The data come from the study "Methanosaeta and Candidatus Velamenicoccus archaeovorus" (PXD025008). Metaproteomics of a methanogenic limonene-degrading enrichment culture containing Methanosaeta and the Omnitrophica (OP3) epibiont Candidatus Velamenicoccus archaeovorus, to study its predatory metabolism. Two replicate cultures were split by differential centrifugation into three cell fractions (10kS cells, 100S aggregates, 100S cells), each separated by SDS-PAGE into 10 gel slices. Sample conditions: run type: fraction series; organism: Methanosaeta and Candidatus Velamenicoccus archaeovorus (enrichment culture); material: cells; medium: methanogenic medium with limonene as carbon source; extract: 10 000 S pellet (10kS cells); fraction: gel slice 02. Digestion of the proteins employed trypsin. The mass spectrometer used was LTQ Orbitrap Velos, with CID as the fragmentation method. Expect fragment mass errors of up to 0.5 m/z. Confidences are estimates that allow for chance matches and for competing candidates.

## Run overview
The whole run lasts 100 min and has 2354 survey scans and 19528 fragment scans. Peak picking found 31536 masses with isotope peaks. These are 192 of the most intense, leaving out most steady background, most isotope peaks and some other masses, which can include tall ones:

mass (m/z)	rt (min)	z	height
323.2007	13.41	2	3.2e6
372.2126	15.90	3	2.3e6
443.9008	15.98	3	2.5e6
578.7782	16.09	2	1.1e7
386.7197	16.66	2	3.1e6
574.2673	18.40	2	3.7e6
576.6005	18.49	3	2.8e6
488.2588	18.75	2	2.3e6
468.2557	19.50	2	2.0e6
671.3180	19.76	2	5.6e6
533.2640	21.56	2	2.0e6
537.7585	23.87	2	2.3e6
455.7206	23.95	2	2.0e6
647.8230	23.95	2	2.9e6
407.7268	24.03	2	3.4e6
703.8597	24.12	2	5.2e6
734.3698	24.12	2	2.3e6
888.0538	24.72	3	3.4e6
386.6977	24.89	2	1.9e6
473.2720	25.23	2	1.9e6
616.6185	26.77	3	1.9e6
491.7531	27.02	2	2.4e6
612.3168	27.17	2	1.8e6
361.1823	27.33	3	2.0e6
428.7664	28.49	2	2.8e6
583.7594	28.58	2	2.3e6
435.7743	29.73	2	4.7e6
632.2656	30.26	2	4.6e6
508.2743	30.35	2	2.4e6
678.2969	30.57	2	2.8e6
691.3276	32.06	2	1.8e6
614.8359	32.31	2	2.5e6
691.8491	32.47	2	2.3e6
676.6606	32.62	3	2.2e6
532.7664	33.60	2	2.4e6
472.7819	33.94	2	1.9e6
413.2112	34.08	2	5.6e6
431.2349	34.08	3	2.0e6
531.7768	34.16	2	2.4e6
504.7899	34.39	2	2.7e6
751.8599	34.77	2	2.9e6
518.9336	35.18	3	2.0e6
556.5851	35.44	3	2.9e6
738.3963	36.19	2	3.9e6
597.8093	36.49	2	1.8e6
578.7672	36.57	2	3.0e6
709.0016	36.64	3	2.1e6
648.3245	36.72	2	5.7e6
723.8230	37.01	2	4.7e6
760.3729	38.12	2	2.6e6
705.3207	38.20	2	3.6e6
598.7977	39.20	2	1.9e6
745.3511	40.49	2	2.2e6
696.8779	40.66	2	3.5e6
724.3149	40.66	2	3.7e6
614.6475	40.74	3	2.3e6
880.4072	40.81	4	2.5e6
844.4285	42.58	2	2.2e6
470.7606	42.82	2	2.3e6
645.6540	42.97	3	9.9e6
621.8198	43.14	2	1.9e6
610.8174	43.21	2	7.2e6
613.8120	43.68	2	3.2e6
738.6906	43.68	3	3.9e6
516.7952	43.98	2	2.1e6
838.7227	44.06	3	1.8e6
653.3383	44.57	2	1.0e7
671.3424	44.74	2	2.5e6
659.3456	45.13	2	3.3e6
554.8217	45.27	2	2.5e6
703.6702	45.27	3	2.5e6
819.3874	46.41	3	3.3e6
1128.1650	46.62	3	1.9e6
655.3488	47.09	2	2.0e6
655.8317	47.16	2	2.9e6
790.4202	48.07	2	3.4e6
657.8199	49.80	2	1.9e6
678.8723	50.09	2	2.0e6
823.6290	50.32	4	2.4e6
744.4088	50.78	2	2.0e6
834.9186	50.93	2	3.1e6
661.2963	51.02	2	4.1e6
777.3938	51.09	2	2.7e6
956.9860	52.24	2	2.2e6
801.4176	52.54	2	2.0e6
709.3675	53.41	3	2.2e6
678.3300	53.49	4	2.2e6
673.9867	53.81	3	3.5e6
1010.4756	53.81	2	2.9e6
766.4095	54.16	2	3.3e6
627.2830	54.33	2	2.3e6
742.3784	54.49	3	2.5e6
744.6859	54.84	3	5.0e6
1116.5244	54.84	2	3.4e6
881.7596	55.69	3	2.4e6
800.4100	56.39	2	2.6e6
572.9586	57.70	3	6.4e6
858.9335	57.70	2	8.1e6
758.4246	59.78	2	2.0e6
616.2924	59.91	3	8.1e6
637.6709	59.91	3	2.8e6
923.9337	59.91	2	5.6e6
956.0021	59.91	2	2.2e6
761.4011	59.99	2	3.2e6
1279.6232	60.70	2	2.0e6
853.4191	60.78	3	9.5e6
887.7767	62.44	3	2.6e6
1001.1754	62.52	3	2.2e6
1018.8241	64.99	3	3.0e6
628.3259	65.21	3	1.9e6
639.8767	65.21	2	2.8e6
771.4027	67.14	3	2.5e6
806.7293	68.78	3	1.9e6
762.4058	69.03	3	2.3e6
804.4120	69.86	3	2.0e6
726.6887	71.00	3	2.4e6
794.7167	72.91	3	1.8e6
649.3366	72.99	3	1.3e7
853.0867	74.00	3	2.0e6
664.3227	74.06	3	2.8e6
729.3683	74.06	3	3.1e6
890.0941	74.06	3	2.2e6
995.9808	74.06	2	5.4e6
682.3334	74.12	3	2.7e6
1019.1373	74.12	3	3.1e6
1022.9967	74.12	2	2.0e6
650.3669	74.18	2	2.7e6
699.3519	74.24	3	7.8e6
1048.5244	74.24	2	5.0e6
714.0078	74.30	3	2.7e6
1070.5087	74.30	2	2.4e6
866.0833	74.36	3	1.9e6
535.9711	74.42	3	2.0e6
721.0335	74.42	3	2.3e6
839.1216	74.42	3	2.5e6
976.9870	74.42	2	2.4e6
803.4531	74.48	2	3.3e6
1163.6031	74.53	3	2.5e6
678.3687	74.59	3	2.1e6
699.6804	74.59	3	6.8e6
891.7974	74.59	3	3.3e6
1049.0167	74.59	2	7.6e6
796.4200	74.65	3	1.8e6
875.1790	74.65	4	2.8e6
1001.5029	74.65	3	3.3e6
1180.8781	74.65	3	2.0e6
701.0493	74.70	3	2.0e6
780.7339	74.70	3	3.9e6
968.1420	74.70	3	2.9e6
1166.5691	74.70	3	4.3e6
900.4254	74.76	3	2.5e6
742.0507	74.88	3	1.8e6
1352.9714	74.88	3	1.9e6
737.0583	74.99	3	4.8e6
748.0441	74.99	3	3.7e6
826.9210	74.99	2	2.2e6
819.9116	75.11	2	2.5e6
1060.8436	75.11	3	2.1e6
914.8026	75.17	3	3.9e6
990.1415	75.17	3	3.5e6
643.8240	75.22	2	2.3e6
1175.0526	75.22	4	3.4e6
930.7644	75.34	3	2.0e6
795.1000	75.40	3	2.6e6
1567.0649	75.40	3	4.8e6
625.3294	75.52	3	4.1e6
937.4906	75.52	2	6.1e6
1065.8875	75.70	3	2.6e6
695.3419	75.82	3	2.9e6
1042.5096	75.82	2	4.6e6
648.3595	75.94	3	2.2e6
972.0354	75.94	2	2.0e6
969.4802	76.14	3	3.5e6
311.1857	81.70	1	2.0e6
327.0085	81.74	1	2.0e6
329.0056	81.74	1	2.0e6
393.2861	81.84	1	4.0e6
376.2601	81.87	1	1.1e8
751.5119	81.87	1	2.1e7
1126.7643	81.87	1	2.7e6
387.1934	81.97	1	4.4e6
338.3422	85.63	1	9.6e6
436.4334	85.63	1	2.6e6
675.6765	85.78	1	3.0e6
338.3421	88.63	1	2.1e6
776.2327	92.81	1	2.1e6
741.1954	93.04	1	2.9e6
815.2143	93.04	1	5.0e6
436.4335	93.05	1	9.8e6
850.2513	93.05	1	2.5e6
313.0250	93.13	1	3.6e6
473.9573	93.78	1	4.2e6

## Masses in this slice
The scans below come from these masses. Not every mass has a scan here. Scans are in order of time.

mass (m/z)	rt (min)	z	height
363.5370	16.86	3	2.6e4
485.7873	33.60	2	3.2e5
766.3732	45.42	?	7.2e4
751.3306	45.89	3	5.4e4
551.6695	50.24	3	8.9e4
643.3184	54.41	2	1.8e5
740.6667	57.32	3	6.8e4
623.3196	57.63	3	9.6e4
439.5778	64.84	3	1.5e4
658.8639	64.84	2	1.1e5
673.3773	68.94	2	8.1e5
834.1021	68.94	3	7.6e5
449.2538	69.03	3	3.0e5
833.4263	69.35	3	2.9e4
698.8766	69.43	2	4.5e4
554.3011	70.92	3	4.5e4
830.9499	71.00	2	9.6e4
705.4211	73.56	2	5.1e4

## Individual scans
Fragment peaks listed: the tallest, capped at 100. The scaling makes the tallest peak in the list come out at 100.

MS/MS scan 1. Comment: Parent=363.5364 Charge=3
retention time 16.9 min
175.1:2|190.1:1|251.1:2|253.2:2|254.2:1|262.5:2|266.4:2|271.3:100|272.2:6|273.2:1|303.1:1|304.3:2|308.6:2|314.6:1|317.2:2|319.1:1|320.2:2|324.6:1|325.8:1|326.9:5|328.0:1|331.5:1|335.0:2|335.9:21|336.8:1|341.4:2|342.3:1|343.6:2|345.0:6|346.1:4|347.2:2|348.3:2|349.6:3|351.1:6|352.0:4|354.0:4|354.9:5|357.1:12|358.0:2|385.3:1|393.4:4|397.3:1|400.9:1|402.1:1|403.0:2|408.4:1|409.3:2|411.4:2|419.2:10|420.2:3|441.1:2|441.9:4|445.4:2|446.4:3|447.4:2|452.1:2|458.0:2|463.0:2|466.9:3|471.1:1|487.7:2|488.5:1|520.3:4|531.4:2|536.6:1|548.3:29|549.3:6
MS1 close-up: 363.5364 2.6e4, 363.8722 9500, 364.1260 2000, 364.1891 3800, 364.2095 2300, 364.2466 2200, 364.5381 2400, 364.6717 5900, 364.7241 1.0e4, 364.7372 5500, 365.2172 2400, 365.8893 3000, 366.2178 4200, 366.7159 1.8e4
Proposed sequence: FRDELRPR
Assignment confidence: 0.99
Alternatives: -
Assignments: 271.3 = y4^2, 548.3 = b4, 335.9 = y5^2, 419.2 = b3, 549.3 = b4 iso1, 420.2 = b3 iso1, 175.1 = y1

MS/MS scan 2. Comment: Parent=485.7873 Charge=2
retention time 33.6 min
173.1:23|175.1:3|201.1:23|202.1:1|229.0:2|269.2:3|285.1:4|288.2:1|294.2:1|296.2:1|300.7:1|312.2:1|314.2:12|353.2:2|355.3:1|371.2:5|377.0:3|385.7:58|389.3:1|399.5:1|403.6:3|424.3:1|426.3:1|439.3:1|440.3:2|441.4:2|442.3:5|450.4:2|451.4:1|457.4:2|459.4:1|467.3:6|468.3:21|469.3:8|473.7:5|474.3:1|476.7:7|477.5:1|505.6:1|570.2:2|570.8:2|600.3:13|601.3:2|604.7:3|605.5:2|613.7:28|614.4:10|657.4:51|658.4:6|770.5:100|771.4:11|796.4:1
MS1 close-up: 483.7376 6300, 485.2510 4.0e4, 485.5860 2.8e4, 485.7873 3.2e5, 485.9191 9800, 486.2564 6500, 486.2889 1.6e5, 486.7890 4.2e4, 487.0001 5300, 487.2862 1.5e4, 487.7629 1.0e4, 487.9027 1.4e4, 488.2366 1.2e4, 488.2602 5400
Proposed sequence: SILGNPTIR
Assignment confidence: 0.99
Alternatives: -
Assignments: 770.5 = y7, 385.7 = y7^2, 657.4 = y6, 173.1 = a2, 201.1 = b2, 468.3 = y4-18 or b5-17, 600.3 = y5, 314.2 = b3, 771.4 = y7 iso1, 476.7 = p-18^2, 467.3 = b5-18, 658.4 = y6 iso1, 442.3 = y8^2, 175.1 = y1, 601.3 = y5 iso1

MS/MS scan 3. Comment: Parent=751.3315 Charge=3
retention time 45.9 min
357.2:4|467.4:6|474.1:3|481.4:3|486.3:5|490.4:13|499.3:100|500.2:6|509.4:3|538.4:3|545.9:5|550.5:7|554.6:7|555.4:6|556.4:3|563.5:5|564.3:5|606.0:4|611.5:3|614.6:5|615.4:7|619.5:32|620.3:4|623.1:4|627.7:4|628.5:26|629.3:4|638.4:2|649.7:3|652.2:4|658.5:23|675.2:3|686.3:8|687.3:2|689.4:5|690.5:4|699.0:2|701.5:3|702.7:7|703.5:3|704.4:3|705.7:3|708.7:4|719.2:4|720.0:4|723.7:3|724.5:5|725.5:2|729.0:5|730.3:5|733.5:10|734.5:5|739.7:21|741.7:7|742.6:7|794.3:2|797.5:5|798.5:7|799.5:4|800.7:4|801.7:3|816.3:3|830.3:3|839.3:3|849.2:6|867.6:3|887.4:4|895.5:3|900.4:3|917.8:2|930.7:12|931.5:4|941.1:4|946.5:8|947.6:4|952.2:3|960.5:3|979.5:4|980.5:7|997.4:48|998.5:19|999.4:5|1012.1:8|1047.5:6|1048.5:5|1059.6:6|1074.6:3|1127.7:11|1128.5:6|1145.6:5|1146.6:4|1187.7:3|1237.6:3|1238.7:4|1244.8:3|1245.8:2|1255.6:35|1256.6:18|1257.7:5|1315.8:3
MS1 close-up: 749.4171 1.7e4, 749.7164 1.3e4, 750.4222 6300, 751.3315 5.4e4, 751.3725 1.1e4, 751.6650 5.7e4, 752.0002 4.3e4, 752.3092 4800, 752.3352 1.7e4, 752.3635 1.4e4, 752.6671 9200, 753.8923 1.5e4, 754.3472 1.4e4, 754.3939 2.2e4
Proposed sequence: GATYYTHWFQPM(ox)TGM(ox)TAEK
Assignment confidence: 0.99
Alternatives: -
Assignments: 499.3 = y9^2, 997.4 = y9, 1255.6 = b10, 619.5 = b10-18^2, 628.5 = b10^2, 998.5 = y9 iso1, 1256.6 = b10 iso1, 490.4 = y9-18^2, 930.7 = y15^2, 1127.7 = b9, 1012.1 = y16^2, 1128.5 = b9 iso1, 900.4 = y8

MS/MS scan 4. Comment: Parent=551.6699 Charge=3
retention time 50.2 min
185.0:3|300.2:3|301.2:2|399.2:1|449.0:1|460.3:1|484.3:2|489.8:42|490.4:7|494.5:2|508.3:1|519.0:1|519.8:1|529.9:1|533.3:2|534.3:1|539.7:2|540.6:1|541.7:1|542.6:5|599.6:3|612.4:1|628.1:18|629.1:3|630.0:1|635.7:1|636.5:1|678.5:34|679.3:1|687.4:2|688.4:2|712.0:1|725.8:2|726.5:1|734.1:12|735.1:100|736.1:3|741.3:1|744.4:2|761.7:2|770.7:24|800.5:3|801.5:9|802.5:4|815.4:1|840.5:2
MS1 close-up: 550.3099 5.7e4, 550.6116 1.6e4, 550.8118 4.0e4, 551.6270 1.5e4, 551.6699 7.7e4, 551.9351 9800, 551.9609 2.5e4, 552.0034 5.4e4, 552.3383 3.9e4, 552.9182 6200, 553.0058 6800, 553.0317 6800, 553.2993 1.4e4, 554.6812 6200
Proposed sequence: IAITGIGIVAPSGIDKK
Assignment confidence: 0.99
Alternatives: -
Assignments: 735.1 = y15^2, 678.5 = y14^2, 770.7 = y16^2, 628.1 = y13^2, 490.4 = y15^3, 185.0 = b2, 599.6 = y12^2, 744.4 = y7

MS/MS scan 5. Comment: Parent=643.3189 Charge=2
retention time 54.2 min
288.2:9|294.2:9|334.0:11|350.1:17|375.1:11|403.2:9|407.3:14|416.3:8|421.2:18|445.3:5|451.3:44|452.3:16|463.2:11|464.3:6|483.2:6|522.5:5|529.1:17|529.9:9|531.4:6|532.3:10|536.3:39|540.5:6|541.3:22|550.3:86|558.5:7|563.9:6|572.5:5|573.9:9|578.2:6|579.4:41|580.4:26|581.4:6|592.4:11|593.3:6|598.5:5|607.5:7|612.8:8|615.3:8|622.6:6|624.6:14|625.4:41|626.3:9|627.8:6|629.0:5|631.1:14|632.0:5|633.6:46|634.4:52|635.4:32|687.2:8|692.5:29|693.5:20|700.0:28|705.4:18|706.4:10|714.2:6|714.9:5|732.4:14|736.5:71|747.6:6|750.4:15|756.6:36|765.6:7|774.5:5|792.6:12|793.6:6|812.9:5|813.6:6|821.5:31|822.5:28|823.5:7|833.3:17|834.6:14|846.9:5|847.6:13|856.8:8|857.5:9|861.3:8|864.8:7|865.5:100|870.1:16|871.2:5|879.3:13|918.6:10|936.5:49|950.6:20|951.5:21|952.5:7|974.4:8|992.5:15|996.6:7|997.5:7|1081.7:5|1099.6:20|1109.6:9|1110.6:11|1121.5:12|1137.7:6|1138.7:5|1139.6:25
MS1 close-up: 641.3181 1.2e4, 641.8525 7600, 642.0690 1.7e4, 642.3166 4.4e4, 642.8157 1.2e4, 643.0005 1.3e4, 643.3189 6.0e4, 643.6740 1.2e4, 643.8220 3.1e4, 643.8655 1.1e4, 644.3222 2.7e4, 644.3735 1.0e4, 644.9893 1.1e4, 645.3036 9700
Proposed sequence: ADYAETVELFK
Assignment confidence: 0.99
Alternatives: -
Assignments: 865.5 = y7, 550.3 = b5, 736.5 = y6, 634.4 = p-18^2, 936.5 = y8, 536.3 = y4, 635.4 = y5, 1139.6 = b10, 1099.6 = y9, 421.2 = b4, 350.1 = b3, 992.5 = b9, 750.4 = b7, 732.4 = b7-18, 407.3 = y3, 879.3 = b8, 1121.5 = b10-18, 532.3 = b5-18, 403.2 = b4-18, 294.2 = y2, 861.3 = b8-18, 974.4 = b9-18, 1081.7 = y9-18

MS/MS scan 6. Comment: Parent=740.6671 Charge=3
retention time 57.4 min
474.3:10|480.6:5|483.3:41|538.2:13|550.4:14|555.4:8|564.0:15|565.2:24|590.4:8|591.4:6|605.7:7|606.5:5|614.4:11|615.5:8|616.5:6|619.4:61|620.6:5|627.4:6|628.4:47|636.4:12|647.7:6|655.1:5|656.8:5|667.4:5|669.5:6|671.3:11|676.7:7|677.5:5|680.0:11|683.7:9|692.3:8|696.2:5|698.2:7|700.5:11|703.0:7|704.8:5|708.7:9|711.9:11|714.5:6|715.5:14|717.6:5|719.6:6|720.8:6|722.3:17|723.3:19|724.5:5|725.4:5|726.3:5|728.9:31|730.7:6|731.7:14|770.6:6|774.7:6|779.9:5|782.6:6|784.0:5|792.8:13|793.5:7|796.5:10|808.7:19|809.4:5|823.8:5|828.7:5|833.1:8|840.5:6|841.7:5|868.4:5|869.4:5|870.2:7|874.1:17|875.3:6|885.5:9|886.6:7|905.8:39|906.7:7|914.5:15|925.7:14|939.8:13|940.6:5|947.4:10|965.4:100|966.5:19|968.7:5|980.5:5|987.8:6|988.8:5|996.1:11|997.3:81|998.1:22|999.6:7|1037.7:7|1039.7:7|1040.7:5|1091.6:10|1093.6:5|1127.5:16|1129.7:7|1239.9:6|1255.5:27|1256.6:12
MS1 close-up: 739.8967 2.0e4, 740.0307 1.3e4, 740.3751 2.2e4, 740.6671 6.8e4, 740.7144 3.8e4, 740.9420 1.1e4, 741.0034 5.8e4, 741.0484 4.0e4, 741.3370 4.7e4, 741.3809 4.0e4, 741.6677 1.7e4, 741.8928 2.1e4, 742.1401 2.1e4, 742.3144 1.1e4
Relative to scan 3, the neutral mass is about 31.99 Da lighter. Recurring here: that scan's b9, b10 and b10^2. Moved by the same mass, divided by the ion's charge: scan 3's y8 to 868.4, y9 to 965.4, y9^2 to 483.3, y15^2 to 914.5, y16^2 to 996.1.
Proposed sequence: GATYYTHWFQPMTGMTAEK
Assignment confidence: 0.99
Alternatives: -
Assignments: 965.4 = y9, 628.4 = b10^2, 483.3 = y9^2, 1255.5 = b10, 966.5 = y9 iso1, 1127.5 = b9, 914.5 = y15^2, 792.8 = b13^2, 538.2 = b5-18 or y10-18^2, 1256.6 = b10 iso1, 636.4 = y6, 996.1 = y16^2, 980.5 = b8, 868.4 = y8, 1093.6 = y10

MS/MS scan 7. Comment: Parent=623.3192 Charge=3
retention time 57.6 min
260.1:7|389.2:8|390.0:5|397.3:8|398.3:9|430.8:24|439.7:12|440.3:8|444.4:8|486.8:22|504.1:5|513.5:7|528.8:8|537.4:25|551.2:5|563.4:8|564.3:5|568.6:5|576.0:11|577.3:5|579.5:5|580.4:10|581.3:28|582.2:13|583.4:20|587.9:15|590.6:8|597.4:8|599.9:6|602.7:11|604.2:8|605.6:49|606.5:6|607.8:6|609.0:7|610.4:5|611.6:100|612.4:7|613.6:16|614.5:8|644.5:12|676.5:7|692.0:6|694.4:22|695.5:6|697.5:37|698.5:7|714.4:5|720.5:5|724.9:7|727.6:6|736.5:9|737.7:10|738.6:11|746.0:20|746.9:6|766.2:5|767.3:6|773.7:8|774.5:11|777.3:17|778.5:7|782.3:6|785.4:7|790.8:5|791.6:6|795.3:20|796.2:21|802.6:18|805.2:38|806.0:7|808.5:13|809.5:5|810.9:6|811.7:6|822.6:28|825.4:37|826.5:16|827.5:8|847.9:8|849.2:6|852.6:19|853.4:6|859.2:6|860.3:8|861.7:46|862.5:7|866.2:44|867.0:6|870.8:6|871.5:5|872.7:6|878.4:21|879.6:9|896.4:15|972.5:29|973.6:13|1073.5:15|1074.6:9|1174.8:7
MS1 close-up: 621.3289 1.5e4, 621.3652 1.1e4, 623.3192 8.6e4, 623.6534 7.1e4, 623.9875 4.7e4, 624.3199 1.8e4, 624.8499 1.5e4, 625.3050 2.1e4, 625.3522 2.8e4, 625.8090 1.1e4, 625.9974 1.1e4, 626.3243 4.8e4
Proposed sequence: HSLQDLTTFQNWHLK
Assignment confidence: 0.99
Alternatives: -
Assignments: 861.7 = b14^2, 866.2 = y14^2, 805.2 = b13^2, 825.4 = y6, 697.5 = y5, 972.5 = y7, 581.3 = b5, 822.6 = y13^2, 537.4 = y8^2, 694.4 = b6, 486.8 = y7^2, 878.4 = b8-18, 583.4 = y4, 852.6 = b14-18^2, 826.5 = y6 iso1, 587.9 = y9^2, 896.4 = b8, 1073.5 = y8, 973.6 = y7 iso1, 582.2 = b5 iso1, 439.7 = b8-18^2, 644.5 = y10^2, 1074.6 = y8 iso1, 398.3 = b7^2, 736.5 = b12^2, 879.6 = b8-18 iso1, 389.2 = b7-18^2, 563.4 = b5-18, 397.3 = y3, 698.5 = y5 iso1, 260.1 = y2, 695.5 = b6 iso1

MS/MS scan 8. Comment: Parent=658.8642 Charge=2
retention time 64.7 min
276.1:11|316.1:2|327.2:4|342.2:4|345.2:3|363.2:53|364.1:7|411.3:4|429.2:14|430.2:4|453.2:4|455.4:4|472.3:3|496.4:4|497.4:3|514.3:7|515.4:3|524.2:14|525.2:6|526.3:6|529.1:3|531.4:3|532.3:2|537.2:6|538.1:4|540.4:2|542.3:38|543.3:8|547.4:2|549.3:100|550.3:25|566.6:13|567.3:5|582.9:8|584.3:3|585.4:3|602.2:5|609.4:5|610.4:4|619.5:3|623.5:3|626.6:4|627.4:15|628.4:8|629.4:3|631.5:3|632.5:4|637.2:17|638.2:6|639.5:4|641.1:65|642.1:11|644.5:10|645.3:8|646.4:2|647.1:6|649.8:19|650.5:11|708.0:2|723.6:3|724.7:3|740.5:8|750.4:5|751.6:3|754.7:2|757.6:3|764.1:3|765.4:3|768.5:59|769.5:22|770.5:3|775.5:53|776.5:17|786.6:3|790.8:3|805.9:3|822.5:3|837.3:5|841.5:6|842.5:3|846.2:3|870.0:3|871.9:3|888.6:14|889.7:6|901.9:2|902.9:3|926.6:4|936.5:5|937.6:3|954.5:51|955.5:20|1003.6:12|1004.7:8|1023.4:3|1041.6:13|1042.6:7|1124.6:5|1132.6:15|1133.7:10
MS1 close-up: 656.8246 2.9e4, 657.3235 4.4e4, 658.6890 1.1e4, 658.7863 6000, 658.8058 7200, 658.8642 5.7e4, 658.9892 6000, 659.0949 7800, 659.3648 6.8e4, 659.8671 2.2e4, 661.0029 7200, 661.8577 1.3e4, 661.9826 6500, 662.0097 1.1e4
Proposed sequence: LAEDLILWSTR
Assignment confidence: 0.99
Alternatives: -
Assignments: 549.3 = y4, 768.5 = b7, 775.5 = y6, 363.2 = y3, 954.5 = b8, 542.3 = b5, 550.3 = y4 iso1, 769.5 = b7 iso1, 955.5 = b8 iso1, 649.8 = p-18^2, 776.5 = y6 iso1, 627.4 = a6, 1132.6 = y9, 429.2 = b4, 888.6 = y7, 1041.6 = b9, 1003.6 = y8, 276.1 = y2, 644.5 = y5-18, 1133.7 = y9 iso1, 1004.7 = y8 iso1, 543.3 = b5 iso1, 364.1 = y3 iso1, 1042.6 = b9 iso1, 889.7 = y7 iso1, 750.4 = b7-18, 936.5 = b8-18, 1124.6 = b10-18, 411.3 = b4-18, 430.2 = b4 iso1, 751.6 = b7-18 iso1, 345.2 = y3-18, 937.6 = b8-18 iso1

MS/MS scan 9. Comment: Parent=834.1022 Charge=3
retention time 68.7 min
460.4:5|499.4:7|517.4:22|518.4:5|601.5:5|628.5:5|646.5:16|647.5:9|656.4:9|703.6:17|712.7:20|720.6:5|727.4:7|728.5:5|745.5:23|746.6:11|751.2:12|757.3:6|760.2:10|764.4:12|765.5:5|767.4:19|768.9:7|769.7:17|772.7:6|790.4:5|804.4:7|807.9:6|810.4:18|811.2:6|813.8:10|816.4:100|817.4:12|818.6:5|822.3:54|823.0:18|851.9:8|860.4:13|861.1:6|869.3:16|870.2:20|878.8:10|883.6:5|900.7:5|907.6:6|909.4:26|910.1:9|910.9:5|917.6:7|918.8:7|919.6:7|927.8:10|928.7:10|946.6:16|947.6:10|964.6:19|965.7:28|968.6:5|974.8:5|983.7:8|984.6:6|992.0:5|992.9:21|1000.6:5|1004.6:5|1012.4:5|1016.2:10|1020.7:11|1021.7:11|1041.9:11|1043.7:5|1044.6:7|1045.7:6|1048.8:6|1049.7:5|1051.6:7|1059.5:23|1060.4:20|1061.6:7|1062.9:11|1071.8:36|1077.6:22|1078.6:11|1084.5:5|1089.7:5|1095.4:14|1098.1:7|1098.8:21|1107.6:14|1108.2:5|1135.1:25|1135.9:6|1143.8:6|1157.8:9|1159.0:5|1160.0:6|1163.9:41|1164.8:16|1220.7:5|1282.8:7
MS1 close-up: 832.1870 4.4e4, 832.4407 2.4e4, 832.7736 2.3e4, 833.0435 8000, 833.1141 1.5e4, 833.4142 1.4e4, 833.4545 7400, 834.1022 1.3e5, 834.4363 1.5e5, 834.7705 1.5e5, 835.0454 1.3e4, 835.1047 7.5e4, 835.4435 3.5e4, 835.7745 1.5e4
Proposed sequence: no reliable match

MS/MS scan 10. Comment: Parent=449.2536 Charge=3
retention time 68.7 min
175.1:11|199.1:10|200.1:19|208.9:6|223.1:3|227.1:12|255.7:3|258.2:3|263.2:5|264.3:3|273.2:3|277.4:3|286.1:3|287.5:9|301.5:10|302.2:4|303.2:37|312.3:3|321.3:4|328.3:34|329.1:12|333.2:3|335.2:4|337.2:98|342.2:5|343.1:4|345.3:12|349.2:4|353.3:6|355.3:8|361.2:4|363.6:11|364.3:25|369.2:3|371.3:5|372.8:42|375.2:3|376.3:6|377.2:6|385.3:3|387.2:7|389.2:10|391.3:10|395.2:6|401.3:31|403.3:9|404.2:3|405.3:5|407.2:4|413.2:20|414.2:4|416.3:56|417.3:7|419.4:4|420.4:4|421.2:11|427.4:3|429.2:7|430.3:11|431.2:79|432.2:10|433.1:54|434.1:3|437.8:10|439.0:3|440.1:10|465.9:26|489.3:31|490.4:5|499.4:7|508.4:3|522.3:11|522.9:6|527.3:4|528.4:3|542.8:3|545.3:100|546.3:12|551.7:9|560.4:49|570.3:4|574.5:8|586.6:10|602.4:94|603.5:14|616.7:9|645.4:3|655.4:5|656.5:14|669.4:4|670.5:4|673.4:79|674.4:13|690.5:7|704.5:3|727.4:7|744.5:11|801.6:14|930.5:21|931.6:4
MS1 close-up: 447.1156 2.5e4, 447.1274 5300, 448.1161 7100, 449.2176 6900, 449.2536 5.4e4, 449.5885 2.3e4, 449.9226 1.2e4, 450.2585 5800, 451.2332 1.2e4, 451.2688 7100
Proposed sequence: ILDFIAQELQR
Assignment confidence: 0.99
Alternatives: -
Assignments: 545.3 = y4, 337.2 = y5^2 or b6^2, 602.4 = b5, 673.4 = y5 or b6, 416.3 = y3, 560.4 = y9^2, 372.8 = y6^2, 303.2 = y2, 328.3 = b6-18^2 or y5-18^2, 489.3 = b4, 401.3 = b7^2, 465.9 = b8^2, 930.5 = b8, 801.6 = b7, 603.5 = b5 iso1, 546.3 = y4 iso1, 227.1 = b2, 175.1 = y1, 522.3 = b9^2, 744.5 = y6, 199.1 = a2, 586.6 = b10^2, 616.7 = y10^2, 417.3 = y3 iso1, 490.4 = b4 iso1, 342.2 = b3, 527.3 = y4-18, 931.6 = b8 iso1, 286.1 = y2-17

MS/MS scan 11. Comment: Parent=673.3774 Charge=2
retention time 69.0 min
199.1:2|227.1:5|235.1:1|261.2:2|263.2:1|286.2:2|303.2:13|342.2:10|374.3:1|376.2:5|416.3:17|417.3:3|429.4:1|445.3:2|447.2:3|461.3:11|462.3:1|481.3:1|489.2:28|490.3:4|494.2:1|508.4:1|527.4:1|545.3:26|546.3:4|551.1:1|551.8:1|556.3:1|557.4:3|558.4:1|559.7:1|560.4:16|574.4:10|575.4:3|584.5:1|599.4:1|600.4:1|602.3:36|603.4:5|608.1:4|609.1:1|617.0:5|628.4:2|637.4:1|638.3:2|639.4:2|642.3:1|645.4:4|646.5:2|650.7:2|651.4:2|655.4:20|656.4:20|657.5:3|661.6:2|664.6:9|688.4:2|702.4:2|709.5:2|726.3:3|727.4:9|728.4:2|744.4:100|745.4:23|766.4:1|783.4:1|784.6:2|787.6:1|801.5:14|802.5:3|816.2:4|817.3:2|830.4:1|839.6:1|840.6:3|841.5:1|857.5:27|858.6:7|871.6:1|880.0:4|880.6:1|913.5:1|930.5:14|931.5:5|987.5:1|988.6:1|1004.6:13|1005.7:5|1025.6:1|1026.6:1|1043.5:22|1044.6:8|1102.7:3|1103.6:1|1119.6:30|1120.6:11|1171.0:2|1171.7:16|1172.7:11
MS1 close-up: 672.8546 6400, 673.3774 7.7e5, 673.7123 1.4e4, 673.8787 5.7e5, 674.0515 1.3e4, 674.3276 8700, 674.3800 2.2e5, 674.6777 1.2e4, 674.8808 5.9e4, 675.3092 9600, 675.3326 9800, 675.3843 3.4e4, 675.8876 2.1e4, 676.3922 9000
The same neutral mass as scan 10, in a different charge state and at about the same time. Recurring here: that scan's b7, b8, y2, y3, y4, y6, y9^2 and y10^2.
Proposed sequence: ILDFIAQELQR
Assignment confidence: 0.99
Alternatives: -
Assignments: 744.4 = y6, 602.3 = b5, 1119.6 = y9, 489.2 = b4, 857.5 = y7, 545.3 = y4, 745.4 = y6 iso1, 1043.5 = b9, 655.4 = b6-18, 416.3 = y3, 560.4 = y9^2, 1171.7 = b10, 801.5 = b7, 930.5 = b8, 1004.6 = y8, 303.2 = y2, 1120.6 = y9 iso1, 461.3 = a4, 1172.7 = b10 iso1, 342.2 = b3, 574.4 = a5, 727.4 = y6-17, 664.6 = p-18^2, 1044.6 = b9 iso1, 858.6 = y7 iso1, 617.0 = y10^2, 603.4 = b5 iso1, 1005.7 = y8 iso1, 931.5 = b8 iso1, 227.1 = b2, 645.4 = a6, 490.3 = b4 iso1, 546.3 = y4 iso1, 840.6 = y7-17, 417.3 = y3 iso1, 802.5 = b7 iso1, 1102.7 = y9-17, 726.3 = y6-18, 199.1 = a2, 728.4 = y6-17 iso1, 1103.6 = y9-17 iso1, 841.5 = y7-17 iso1

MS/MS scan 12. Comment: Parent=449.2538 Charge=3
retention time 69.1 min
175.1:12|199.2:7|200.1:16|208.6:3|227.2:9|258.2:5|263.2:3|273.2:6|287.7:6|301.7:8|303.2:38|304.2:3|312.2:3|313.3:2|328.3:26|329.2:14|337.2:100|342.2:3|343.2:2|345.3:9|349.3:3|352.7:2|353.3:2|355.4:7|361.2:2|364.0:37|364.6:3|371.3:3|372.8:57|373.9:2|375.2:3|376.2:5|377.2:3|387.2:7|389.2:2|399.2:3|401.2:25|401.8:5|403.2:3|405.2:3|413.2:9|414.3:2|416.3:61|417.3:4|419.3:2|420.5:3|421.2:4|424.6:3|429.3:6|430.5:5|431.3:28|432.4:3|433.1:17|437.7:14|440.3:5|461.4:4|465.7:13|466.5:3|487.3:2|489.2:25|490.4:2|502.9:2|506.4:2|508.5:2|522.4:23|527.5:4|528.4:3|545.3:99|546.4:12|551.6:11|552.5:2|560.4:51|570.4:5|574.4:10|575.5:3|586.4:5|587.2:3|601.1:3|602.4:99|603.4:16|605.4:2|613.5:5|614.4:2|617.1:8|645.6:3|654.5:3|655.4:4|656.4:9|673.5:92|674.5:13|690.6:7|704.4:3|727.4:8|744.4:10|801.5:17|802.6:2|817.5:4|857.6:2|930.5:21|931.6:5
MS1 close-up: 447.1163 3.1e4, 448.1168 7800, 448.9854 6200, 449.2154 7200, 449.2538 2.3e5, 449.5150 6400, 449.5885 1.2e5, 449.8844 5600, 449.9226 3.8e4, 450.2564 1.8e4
The same precursor as scan 10 and at about the same time. The peaks in common include scan 10's b9^2, y1, y2, y3, y4, y6, y6^2 and y9^2.
Proposed sequence: ILDFIAQELQR
Assignment confidence: 0.99
Alternatives: -
Assignments: 337.2 = y5^2 or b6^2, 545.3 = y4, 602.4 = b5, 673.5 = b6 or y5, 416.3 = y3, 372.8 = y6^2, 560.4 = y9^2, 303.2 = y2, 328.3 = b6-18^2 or y5-18^2, 401.2 = b7^2, 489.2 = b4, 522.4 = b9^2, 930.5 = b8, 801.5 = b7, 603.4 = b5 iso1, 465.7 = b8^2, 546.4 = y4 iso1, 175.1 = y1, 551.6 = y9-18^2, 744.4 = y6, 227.2 = b2, 301.7 = b5^2, 727.4 = y6-17, 199.2 = a2, 931.6 = b8 iso1, 417.3 = y3 iso1, 342.2 = b3, 802.6 = b7 iso1, 857.6 = y7

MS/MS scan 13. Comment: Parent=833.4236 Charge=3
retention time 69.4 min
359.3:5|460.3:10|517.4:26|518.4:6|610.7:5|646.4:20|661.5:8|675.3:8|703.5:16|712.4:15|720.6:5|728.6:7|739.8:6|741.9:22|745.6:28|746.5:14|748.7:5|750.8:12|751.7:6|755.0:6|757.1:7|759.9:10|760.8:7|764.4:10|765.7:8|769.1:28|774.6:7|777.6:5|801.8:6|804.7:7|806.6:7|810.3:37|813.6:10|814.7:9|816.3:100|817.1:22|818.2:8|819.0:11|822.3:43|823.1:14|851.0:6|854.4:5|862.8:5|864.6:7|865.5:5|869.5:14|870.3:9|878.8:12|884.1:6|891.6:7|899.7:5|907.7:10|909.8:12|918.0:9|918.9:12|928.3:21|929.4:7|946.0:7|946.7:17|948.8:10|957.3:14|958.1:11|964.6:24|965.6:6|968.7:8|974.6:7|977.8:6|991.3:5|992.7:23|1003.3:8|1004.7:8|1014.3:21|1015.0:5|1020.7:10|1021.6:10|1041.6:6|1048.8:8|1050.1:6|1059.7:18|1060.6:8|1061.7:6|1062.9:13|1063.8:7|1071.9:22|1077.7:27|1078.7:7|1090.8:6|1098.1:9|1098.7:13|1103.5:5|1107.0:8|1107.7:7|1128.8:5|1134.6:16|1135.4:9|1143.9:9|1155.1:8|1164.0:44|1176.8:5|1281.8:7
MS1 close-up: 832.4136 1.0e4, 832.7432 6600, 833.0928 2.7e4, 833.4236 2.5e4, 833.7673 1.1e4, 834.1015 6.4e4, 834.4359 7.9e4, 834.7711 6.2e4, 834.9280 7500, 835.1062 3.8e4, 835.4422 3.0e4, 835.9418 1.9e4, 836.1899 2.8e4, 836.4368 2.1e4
Proposed sequence: unidentified

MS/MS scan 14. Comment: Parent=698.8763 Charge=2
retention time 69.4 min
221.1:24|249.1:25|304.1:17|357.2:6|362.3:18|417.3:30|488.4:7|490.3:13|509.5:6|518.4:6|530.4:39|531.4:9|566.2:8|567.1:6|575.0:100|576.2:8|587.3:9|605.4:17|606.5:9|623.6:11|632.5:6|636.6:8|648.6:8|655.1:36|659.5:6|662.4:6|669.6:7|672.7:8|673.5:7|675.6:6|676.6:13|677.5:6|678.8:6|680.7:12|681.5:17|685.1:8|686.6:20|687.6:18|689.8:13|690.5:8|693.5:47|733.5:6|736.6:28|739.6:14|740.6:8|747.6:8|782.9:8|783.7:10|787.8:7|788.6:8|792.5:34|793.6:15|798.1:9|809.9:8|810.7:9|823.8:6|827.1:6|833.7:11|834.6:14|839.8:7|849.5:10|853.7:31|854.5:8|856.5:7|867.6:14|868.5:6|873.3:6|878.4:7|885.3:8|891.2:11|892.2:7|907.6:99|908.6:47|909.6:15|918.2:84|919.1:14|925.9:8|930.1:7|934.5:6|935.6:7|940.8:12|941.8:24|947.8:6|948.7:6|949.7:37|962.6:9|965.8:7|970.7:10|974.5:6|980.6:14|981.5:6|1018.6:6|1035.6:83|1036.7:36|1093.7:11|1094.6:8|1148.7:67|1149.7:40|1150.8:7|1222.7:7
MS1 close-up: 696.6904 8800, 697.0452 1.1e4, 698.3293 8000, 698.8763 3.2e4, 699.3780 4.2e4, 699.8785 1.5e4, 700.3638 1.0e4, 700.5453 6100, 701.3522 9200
Proposed sequence: TFLQDVYLLER
Assignment confidence: 0.99
Alternatives: -
Assignments: 575.0 = y9^2, 907.6 = y7, 1035.6 = y8, 1148.7 = y9, 908.6 = y7 iso1, 693.5 = y5, 1149.7 = y9 iso1, 530.4 = y4, 1036.7 = y8 iso1, 792.5 = y6, 417.3 = y3, 249.1 = b2, 221.1 = a2, 362.3 = b3, 304.1 = y2, 605.4 = b5, 793.6 = y6 iso1, 980.6 = b8, 867.6 = b7, 490.3 = b4, 689.8 = p-18^2, 1093.7 = b9, 849.5 = b7-18, 587.3 = b5-18, 962.6 = b8-18, 531.4 = y4 iso1, 606.5 = b5 iso1, 1094.6 = b9 iso1, 1222.7 = b10, 981.5 = b8 iso1, 868.5 = b7 iso1, 1018.6 = y8-17, 518.4 = y8^2

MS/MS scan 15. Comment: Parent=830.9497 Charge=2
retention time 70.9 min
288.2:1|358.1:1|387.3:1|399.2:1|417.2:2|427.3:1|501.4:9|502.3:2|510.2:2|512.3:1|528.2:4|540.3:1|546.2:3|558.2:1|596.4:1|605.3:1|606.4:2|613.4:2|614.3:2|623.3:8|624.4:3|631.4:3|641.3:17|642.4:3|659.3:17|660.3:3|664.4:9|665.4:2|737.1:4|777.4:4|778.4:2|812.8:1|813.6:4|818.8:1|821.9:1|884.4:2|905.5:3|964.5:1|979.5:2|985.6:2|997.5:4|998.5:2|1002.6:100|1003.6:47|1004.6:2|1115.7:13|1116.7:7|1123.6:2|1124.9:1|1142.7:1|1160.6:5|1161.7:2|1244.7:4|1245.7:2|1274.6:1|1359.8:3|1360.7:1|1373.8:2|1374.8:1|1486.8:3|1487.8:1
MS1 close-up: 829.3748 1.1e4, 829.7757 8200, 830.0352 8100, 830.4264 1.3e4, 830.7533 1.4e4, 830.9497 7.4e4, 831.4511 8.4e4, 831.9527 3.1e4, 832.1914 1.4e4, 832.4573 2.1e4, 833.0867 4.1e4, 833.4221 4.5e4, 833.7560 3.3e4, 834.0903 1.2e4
Proposed sequence: TSLDELPQLYNVLR
Assignment confidence: 0.99
Alternatives: -
Assignments: 1002.6 = y8, 1003.6 = y8 iso1, 641.3 = b6-18, 659.3 = b6, 1115.7 = y9, 501.4 = y4, 664.4 = y5, 623.3 = y10^2, 1116.7 = y9 iso1, 1160.6 = b10, 737.1 = y12^2, 528.2 = b5-18, 997.5 = b9, 777.4 = y6, 1244.7 = y10, 642.4 = b6-18 iso1, 660.3 = b6 iso1, 631.4 = a6, 1359.8 = y11, 546.2 = b5, 1486.8 = b13, 905.5 = y7, 1161.7 = b10 iso1, 1373.8 = b12, 1245.7 = y10 iso1, 665.4 = y5 iso1, 998.5 = b9 iso1, 502.3 = y4 iso1, 884.4 = b8, 778.4 = y6 iso1, 1360.7 = y11 iso1, 1374.8 = b12 iso1, 387.3 = y3, 288.2 = y2, 1274.6 = b11, 1487.8 = b13 iso1

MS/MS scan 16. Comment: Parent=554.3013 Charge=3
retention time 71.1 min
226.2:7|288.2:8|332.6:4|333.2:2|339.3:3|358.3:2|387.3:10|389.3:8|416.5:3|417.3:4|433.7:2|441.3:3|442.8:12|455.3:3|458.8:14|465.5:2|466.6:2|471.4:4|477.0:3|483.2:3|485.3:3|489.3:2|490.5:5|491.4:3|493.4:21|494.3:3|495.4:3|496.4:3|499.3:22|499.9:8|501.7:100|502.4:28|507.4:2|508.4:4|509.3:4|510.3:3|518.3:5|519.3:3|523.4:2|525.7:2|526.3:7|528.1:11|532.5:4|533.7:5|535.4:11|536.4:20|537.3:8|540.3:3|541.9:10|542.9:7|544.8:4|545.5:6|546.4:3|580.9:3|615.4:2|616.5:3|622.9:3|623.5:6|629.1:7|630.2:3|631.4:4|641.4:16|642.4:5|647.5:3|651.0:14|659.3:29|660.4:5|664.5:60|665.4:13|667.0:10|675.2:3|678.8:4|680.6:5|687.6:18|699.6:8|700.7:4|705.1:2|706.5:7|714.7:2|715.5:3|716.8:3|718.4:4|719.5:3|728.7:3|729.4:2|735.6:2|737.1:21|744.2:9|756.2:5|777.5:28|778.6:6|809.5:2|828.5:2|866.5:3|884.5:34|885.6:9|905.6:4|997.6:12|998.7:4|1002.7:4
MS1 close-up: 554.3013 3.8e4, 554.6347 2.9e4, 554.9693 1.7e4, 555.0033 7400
The same neutral mass as scan 15, at another charge and at about the same time. Recurring here: scan 15's b9, y2, y3, y5, y6, y7, y8 and y12^2.
Proposed sequence: TSLDELPQLYNVLR
Assignment confidence: 0.99
Alternatives: -
Assignments: 501.7 = y8^2, 664.5 = y5, 884.5 = b8, 659.3 = b6, 777.5 = y6, 499.3 = b9^2, 737.1 = y12^2, 687.6 = b12^2, 641.4 = b6-18, 665.4 = y5 iso1, 442.8 = b8^2, 997.6 = b9, 387.3 = y3, 885.6 = b8 iso1, 744.2 = b13^2, 288.2 = y2, 778.6 = y6 iso1, 642.4 = b6-18 iso1, 660.4 = b6 iso1, 998.7 = b9 iso1, 417.3 = b4, 905.6 = y7, 1002.7 = y8

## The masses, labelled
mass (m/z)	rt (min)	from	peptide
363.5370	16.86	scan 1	FRDELRPR
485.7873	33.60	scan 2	SILGNPTIR
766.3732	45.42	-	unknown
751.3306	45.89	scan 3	GATYYTHWFQPM(ox)TGM(ox)TAEK
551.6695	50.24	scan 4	IAITGIGIVAPSGIDKK
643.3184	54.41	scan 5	ADYAETVELFK
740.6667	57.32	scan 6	GATYYTHWFQPMTGMTAEK
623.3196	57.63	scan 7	HSLQDLTTFQNWHLK
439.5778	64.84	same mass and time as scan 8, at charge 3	LAEDLILWSTR
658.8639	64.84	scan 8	LAEDLILWSTR
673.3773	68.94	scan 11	ILDFIAQELQR
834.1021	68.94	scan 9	unknown
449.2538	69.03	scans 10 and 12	ILDFIAQELQR
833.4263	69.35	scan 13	unknown
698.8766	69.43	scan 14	TFLQDVYLLER
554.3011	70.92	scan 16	TSLDELPQLYNVLR
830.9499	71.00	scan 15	TSLDELPQLYNVLR
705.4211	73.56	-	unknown